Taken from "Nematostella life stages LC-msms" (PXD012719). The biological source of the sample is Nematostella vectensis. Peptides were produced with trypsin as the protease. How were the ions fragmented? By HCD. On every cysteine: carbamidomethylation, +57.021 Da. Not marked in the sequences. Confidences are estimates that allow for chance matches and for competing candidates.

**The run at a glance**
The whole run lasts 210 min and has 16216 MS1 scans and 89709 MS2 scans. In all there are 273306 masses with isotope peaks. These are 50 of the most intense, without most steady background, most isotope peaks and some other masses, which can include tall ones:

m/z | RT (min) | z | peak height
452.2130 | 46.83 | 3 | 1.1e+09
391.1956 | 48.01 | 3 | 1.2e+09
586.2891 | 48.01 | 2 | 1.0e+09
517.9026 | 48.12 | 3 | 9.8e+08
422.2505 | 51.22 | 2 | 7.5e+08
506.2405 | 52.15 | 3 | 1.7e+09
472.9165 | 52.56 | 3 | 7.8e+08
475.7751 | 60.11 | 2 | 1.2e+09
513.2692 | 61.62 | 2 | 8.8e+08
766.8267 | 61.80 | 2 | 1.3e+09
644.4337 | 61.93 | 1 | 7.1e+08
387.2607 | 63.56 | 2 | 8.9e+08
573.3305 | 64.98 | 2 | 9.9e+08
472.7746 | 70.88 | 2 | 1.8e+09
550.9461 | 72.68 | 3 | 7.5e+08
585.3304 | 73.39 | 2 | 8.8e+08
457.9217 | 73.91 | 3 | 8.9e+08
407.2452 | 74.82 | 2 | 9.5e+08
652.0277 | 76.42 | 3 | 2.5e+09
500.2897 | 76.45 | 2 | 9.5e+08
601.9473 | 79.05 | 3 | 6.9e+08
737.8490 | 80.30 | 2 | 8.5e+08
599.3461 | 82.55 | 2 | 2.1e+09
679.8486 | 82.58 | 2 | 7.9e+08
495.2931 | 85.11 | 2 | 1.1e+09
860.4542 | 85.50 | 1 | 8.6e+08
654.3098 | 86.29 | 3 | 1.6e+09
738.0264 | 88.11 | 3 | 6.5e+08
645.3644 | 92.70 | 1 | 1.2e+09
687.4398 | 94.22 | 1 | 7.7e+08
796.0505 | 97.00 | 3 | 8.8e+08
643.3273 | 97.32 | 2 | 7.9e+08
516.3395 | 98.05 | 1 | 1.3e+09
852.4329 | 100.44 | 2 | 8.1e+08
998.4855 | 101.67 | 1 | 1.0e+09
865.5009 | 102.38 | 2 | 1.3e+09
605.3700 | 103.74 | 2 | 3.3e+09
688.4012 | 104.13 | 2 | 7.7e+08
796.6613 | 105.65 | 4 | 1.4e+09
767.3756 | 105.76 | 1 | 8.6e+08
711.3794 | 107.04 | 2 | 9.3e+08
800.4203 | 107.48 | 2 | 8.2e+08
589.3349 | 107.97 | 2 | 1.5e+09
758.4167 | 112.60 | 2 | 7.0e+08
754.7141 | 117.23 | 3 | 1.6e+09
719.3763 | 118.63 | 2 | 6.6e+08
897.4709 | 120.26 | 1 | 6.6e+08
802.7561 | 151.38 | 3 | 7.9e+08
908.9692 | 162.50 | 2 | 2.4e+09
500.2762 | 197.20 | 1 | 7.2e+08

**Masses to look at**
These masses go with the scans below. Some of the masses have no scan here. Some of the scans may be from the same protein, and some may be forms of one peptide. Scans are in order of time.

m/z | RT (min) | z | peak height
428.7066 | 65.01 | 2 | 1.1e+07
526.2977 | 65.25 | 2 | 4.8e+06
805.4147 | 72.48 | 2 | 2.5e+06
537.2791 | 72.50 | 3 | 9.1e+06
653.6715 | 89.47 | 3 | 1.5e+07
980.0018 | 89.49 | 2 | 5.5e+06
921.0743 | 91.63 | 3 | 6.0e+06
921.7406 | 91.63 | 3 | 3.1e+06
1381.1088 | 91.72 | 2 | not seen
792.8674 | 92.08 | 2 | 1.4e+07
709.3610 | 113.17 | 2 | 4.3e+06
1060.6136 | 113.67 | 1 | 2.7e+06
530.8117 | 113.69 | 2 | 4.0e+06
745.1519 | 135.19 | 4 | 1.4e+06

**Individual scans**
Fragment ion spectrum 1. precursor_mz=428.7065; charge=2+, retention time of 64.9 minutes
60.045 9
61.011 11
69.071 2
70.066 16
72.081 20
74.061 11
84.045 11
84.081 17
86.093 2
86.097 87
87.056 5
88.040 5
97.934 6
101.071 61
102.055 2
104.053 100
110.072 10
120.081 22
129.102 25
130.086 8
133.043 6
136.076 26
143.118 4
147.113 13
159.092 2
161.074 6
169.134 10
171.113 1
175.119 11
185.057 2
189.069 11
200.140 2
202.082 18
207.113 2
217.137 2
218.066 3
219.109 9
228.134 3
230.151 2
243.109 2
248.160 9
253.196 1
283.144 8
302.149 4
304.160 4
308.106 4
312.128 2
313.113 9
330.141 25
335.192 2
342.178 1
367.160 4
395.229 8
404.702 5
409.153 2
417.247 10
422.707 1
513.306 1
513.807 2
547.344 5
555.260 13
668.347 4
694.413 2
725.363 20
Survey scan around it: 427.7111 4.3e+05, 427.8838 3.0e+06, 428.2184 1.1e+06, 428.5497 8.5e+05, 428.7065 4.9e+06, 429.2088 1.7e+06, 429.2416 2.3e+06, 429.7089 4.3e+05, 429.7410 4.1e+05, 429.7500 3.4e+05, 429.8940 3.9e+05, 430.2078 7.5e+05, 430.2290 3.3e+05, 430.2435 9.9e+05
Ions assigned: 147.113 is y1 +K | 248.160 is y2 +T | 395.229 is y3 +F | 555.260 is y4 +C | 668.347 is y5 +I | 725.363 is y6 +G | 189.069 is b2 +MG | 129.102 is y1-H2O | 130.086 is y1-NH3 | 230.151 is y2-H2O | 161.074 is a2 | 143.118 is int GI-CO | 171.113 is int GI | 308.106 is int CF | 409.153 is int CFT | 74.061 is imm. T | 84.081 is imm. K-NH3 | 86.097 is imm. L/I | 104.053 is imm. M | 120.081 is imm. F | 133.043 is imm. C(cam)
First choice: MGICFTK - very high, 99%

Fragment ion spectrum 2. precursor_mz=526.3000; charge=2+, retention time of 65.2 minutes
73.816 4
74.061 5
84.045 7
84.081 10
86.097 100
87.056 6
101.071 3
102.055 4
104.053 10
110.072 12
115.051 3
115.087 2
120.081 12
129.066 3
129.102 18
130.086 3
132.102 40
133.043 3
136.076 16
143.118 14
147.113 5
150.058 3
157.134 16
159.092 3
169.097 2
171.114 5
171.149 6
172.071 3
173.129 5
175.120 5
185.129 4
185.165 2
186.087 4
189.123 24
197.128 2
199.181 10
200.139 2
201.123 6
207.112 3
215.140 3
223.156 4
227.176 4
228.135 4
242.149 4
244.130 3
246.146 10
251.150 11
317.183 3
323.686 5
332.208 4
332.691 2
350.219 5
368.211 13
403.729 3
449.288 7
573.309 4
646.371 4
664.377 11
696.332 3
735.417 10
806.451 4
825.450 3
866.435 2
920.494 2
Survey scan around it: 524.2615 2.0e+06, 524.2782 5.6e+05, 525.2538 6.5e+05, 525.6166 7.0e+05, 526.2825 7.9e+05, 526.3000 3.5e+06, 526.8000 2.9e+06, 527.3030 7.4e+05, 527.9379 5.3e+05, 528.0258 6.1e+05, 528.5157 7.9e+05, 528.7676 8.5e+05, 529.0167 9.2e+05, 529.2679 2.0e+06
Ions assigned: 132.102 is y1 +L | 189.123 is y2 +G | 246.146 is y3 +G | 317.183 is y4 +A | 251.150 is b2 +HL | 350.219 is b3 +V | 449.288 is b4 +V | 664.377 is b6 +TN | 332.691 is b6^2+ | 735.417 is b7 +A | 368.211 is b7^2+ | 806.451 is b8 +A | 403.729 is b8^2+ | 920.494 is b10 +GG | 171.114 is y2-H2O | 228.135 is y3-H2O | 332.208 is b3-H2O | 646.371 is b6-H2O | 323.686 is b6-H2O^2+ | 223.156 is a2 | 101.071 is int AG-CO | 115.051 is int GG | 129.066 is int AG | 173.129 is int VT-CO | 186.087 is int NA | 201.123 is int VT | 74.061 is imm. T | 86.097 is imm. L/I | 87.056 is imm. N | 110.072 is imm. H
First choice: HLVVTNAAGGL - very high, 99%

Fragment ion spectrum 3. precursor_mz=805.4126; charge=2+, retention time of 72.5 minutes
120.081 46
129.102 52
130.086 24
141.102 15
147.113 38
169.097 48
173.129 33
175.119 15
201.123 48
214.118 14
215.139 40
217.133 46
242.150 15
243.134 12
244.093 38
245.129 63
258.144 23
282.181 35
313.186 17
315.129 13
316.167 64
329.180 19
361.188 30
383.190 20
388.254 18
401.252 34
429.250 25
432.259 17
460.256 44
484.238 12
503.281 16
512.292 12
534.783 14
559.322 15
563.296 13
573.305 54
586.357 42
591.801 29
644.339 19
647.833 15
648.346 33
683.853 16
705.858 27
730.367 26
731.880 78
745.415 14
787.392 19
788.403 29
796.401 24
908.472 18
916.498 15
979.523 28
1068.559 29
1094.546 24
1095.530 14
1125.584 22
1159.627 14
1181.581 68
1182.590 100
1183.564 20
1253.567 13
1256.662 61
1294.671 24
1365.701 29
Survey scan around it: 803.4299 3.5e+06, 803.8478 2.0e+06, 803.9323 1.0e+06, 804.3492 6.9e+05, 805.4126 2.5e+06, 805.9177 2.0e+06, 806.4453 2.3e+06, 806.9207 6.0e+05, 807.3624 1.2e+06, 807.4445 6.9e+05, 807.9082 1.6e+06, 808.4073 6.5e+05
Ions assigned: 147.113 is y1 +K | 388.254 is y3 +LQ | 503.281 is y4 +D | 745.415 is y6 +NK | 908.472 is y7 +Y | 979.523 is y8 +A | 1094.546 is y9 +D | 1181.581 is y10 +S | 1294.671 is y11 +L | 647.833 is y11^2+ | 1365.701 is y12 +A | 731.880 is y13^2+ +P | 245.129 is b2 +FP | 316.167 is b3 +A | 429.250 is b4 +L | 129.102 is y1-H2O | 130.086 is y1-NH3 | 258.144 is y2-NH3 | 217.133 is a2 | 401.252 is a4 | 796.401 is parent-H2O^2+ | 282.181 is int PAL | 484.238 is int PALSD | 120.081 is imm. F
First choice: FPALSDAYNKDLQK - very high, 99%

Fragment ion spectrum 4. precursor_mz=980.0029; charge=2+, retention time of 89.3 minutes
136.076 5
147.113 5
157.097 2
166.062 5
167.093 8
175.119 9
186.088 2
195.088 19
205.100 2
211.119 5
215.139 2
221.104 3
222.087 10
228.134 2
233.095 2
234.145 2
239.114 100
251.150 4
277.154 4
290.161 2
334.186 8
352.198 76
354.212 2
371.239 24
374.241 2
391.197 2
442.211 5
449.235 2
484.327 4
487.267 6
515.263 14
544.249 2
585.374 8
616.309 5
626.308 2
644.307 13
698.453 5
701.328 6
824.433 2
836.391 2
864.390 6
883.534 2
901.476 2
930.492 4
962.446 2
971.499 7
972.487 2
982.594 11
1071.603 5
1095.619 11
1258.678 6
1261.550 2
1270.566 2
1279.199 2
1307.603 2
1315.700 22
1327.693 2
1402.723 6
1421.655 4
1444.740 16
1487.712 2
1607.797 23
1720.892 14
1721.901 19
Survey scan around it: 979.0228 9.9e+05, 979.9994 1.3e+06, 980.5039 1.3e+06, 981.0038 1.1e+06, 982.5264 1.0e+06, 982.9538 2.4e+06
Ions assigned: 175.119 is y1 +R | 371.239 is y3 +PV | 484.327 is y4 +L | 585.374 is y5 +T | 698.453 is y6 +I | 883.534 is y8 +GQ | 1095.619 is y10 +DP | 1258.678 is y11 +Y | 1315.700 is y12 +G | 1444.740 is y13 +E | 1607.797 is y14 +Y | 1720.892 is y15 +L | 239.114 is b2 +TH | 352.198 is b3 +L | 515.263 is b4 +Y | 644.307 is b5 +E | 701.328 is b6 +G | 864.390 is b7 +Y | 1261.550 is b11 | 354.212 is y3-NH3 | 221.104 is b2-H2O | 334.186 is b3-H2O | 211.119 is a2 | 487.267 is a4 | 616.309 is a5 | 836.391 is a7 | 971.499 is parent-NH3^2+ | 186.088 is int GQ | 215.139 is int IT | 251.150 is int HL | 277.154 is int LY | 136.076 is imm. Y | 1721.901 is y15 13C
First choice: THLYEGYDPGQITLPVR - very high, 99%

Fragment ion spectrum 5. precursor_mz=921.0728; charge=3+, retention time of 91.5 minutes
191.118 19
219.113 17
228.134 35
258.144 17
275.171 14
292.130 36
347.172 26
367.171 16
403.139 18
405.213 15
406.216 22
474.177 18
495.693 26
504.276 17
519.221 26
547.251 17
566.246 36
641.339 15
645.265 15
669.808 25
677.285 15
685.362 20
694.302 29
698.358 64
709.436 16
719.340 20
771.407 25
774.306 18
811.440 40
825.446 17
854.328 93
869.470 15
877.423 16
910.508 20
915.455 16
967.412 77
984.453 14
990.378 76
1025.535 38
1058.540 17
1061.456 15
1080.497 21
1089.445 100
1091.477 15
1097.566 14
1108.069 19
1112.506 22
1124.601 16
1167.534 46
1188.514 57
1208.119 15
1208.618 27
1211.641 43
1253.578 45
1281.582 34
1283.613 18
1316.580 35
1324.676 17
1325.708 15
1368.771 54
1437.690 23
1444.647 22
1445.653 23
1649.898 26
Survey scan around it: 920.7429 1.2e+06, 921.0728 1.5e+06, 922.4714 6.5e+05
Ions assigned: 275.171 is y2 +QK | 406.216 is y3 +M | 566.246 is y4 +C | 694.302 is y5 +Q | 854.328 is y6 +C | 967.412 is y7 +L | 1080.497 is y8 +L | 1167.534 is y9 +S | 1281.582 is y10 +N | 1444.647 is y11 +Y | 367.171 is b3 +TQH | 645.265 is b5 +YD | 774.306 is b6 +E | 990.378 is b8 +TD | 495.693 is b8^2+ | 1089.445 is b9 +V | 1188.514 is b10 +V | 1316.580 is b11 +Q | 258.144 is y2-NH3 | 677.285 is y5-NH3 | 877.423 is y14-NH3^2+ | 1061.456 is a9 | 228.134 is int VQ | 292.130 is int QY | 1445.653 is y11 13C
First choice: TQHYDETDVVQYNSLLCQCMQK as its M+1 isotope - very high, 99%

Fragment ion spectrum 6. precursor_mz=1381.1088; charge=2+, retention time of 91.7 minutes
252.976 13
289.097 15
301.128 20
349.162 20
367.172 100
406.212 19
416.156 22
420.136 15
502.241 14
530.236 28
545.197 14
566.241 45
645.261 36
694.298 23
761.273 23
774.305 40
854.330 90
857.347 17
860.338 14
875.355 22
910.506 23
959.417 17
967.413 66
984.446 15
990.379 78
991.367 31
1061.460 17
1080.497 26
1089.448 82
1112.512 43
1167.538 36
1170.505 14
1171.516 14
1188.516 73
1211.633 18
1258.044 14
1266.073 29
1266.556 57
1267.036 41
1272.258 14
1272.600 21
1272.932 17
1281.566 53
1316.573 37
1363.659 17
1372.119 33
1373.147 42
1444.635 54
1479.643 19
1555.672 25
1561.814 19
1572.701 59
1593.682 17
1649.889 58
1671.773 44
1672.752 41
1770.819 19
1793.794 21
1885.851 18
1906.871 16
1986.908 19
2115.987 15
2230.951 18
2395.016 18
Ions assigned: 406.212 is y3 +MQK | 566.241 is y4 +C | 694.298 is y5 +Q | 854.330 is y6 +C | 967.413 is y7 +L | 1080.497 is y8 +L | 1167.538 is y9 +S | 1281.566 is y10 +N | 1444.635 is y11 +Y | 1572.701 is y12 +Q | 1671.773 is y13 +V | 1770.819 is y14 +V | 1885.851 is y15 +D | 1986.908 is y16 +T | 2230.951 is y18 +DE | 367.172 is b3 +TQH | 530.236 is b4 +Y | 645.261 is b5 +D | 774.305 is b6 +E | 875.355 is b7 +T | 990.379 is b8 +D | 1089.448 is b9 +V | 1188.516 is b10 +V | 1316.573 is b11 +Q | 1479.643 is b12 +Y | 1593.682 is b13 +N | 1793.794 is b15 +SL | 1906.871 is b16 +L | 1555.672 is y12-NH3 | 349.162 is b3-H2O | 857.347 is b7-H2O | 1170.505 is b10-H2O | 502.241 is a4 | 289.097 is int CQ | 301.128 is int HY | 416.156 is int HYD | 420.136 is int QCM | 545.197 is int HYDE | 1171.516 is b10-H2O 13C
First choice: TQHYDETDVVQYNSLLCQCMQK as its M+1 isotope - very high, 99%

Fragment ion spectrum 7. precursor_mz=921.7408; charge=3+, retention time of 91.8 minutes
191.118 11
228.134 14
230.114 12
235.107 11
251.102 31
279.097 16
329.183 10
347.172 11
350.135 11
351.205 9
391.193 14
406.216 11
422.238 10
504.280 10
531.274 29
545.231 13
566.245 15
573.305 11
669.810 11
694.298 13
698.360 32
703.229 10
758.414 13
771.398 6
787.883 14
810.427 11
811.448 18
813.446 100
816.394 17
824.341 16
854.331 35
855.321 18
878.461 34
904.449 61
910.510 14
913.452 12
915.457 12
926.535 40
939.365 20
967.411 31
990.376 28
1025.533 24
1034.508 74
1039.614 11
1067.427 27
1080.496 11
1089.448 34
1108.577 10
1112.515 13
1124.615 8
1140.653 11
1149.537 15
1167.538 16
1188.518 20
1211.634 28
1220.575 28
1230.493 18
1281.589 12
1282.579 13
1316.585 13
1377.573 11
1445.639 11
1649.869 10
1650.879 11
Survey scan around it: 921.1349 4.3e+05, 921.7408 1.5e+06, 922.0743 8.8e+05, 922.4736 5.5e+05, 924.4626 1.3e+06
Ions assigned: 406.216 is y3 +MQK | 566.245 is y4 +C | 694.298 is y5 +Q | 854.331 is y6 +C | 967.411 is y7 +L | 1080.496 is y8 +L | 1167.538 is y9 +S | 1282.579 is y10 +N[Deamidated] | 1445.639 is y11 +Y | 230.114 is b2 +TQ | 990.376 is b8 | 1089.448 is b9 +V | 545.231 is b9^2+ | 1188.518 is b10 +V | 1316.585 is b11 +Q | 1149.537 is y9-H2O
First choice: TQHYDETDVVQYN[Deamidated]SLLCQCMQK as its M+2 isotope - low, 55%; alternatively TQHYDETDVVQYNSLLCQCMQK as its M+3 isotope - very low, 30%
The extra dalton could be deamidation or an isotope peak.

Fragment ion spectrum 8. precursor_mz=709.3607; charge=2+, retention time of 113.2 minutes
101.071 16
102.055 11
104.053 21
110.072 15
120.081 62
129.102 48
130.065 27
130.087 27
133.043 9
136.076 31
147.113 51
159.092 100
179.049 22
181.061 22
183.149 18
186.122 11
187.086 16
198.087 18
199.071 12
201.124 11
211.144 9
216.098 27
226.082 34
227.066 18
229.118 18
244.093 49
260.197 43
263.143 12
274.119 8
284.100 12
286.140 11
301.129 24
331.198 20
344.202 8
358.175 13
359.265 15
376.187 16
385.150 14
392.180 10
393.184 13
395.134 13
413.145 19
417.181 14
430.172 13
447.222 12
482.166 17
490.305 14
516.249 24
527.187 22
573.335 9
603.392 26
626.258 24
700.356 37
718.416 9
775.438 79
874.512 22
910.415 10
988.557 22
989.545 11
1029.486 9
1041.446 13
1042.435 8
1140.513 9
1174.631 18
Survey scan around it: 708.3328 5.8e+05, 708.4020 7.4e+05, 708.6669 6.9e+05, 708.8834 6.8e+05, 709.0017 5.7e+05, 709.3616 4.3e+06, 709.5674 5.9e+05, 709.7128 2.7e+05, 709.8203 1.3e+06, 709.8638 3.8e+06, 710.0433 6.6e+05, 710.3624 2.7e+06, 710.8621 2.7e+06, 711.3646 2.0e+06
Ions assigned: 147.113 is y1 +K | 260.197 is y2 +I | 359.265 is y3 +V | 490.305 is y4 +M | 603.392 is y5 +I | 718.416 is y6 +D | 775.438 is y7 +G | 874.512 is y8 +V | 988.557 is y9 +N | 1174.631 is y10 +W | 244.093 is b2 +QD | 430.172 is b3 +W | 129.102 is y1-H2O | 130.087 is y1-NH3 | 226.082 is b2-H2O | 227.066 is b2-NH3 | 413.145 is b3-NH3 | 527.187 is b4-NH3 | 626.258 is b5-NH3 | 1041.446 is b9-H2O | 1042.435 is b9-NH3 | 1140.513 is b10-H2O | 101.071 is a1 | 216.098 is a2 | 700.356 is parent-H2O^2+ | 201.124 is int DI-CO | 229.118 is int DI | 286.140 is int GDI | 301.129 is int WN | 344.202 is int IMV | 417.181 is int GDIM | 104.053 is imm. M | 159.092 is imm. W
First choice: QDWNVGDIMVIK - very high, 99%

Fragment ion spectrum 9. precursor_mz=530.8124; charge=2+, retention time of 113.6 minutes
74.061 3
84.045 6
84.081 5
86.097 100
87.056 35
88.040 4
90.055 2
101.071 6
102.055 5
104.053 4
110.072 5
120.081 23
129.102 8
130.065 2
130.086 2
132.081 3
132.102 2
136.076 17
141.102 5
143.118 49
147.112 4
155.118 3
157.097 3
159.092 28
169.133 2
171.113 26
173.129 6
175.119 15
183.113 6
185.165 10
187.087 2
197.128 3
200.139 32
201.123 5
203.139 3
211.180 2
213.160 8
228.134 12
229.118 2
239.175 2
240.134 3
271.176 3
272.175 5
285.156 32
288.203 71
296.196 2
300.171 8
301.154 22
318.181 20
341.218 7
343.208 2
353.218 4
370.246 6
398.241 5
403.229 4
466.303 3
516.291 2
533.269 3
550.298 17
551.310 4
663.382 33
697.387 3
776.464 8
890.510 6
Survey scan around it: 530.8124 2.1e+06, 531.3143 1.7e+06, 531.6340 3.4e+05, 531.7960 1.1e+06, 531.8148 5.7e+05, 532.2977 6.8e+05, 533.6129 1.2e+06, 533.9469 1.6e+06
Ions assigned: 175.119 is y1 +R | 288.203 is y2 +I | 403.229 is y3 +D | 550.298 is y4 +F | 663.382 is y5 +L | 776.464 is y6 +I | 890.510 is y7 +N | 171.113 is b2 +GL | 285.156 is b3 +N | 398.241 is b4 +I | 271.176 is y2-NH3 | 533.269 is y4-NH3 | 143.118 is a2 | 370.246 is a4 | 200.139 is int LN-CO | 201.123 is int DI-CO | 228.134 is int LN | 229.118 is int DI | 341.218 is int LNI | 86.097 is imm. L/I | 87.056 is imm. N | 88.040 is imm. D | 120.081 is imm. F
First choice: GLNILFDIR - very high, 99%

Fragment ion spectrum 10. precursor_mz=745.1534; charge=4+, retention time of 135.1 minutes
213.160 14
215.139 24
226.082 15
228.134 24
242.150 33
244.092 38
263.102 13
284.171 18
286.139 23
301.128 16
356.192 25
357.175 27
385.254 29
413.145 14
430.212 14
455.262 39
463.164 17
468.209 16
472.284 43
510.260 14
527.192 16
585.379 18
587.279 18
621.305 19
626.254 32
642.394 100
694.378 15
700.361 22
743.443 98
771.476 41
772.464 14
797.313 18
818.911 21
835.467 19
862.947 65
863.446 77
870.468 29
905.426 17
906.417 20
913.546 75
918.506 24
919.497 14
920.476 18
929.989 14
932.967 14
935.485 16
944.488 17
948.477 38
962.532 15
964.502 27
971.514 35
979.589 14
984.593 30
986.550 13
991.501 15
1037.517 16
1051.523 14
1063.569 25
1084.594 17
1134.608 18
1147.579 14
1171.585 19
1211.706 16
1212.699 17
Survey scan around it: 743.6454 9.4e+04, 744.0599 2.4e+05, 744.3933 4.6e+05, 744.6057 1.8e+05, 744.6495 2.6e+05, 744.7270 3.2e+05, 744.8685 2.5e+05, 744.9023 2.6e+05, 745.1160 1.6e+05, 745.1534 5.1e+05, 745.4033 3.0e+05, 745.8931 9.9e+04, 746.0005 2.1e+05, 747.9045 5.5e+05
Ions assigned: 385.254 is y3 +PLR | 472.284 is y4 +S | 585.379 is y5 +L | 642.394 is y6 +G | 743.443 is y7 +T | 913.546 is y9 +GL | 984.593 is y10 +A | 1211.706 is y12 +NL | 244.092 is b2 +QD | 700.361 is b12^2+ | 455.262 is y4-NH3 | 228.134 is y4-NH3^2+ | 226.082 is b2-H2O | 413.145 is b3-NH3 | 527.192 is b4-NH3 | 626.254 is b5-NH3 | 797.313 is b7-H2O | 1051.523 is b19-H2O^2+ | 242.150 is int LAG | 286.139 is int GDI | 356.192 is int NLAG | 1212.699 is y12 13C
First choice: QDWNVGDIMVIKDHINLAGLTGLSPLR as its M+2 isotope - high, 85%

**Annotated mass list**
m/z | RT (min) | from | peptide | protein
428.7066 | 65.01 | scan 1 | MGICFTK | Uncharacterized protein (A7T405)
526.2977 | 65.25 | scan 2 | HLVVTNAAGGL | Purine nucleoside phosphorylase (A7S700)
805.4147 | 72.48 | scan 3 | FPALSDAYNKDLQK | Purine nucleoside phosphorylase (A7S700)
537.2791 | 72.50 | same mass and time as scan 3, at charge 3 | FPALSDAYNKDLQK | Purine nucleoside phosphorylase (A7S700)
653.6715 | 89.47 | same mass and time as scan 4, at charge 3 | THLYEGYDPGQITLPVR | Purine nucleoside phosphorylase (A7S700)
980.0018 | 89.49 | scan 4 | THLYEGYDPGQITLPVR | Purine nucleoside phosphorylase (A7S700)
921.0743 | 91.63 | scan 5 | TQHYDETDVVQYNSLLCQCMQK as its M+1 isotope | Uncharacterized protein (A7T405)
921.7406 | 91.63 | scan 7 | TQHYDETDVVQYN[Deamidated]SLLCQCMQK as its M+2 isotope (uncertain) | Uncharacterized protein (A7T405)
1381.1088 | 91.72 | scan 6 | TQHYDETDVVQYNSLLCQCMQK as its M+1 isotope | Uncharacterized protein (A7T405)
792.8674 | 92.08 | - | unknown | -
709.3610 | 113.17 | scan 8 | QDWNVGDIMVIK | Purine nucleoside phosphorylase (A7S700)
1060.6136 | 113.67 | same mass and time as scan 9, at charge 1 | GLNILFDIR | Uncharacterized protein (A7T405)
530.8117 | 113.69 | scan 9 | GLNILFDIR | Uncharacterized protein (A7T405)
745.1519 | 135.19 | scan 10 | QDWNVGDIMVIKDHINLAGLTGLSPLR as its M+2 isotope | Purine nucleoside phosphorylase (A7S700)

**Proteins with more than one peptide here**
- Scans 1, 5, 6, 7 and 9: 3 peptides of Uncharacterized protein (NEMVEDRAFT_v1g222026, A7T405). These scans cover residues 449-457, 459-480 and 494-500 of its 510 residues.
- Scans 2, 3, 4, 8 and 10: 5 peptides of Purine nucleoside phosphorylase (NEMVEDRAFT_v1g207799, A7S700). These scans cover residues 96-112, 121-131, 133-159 and 170-183 of its 295 residues.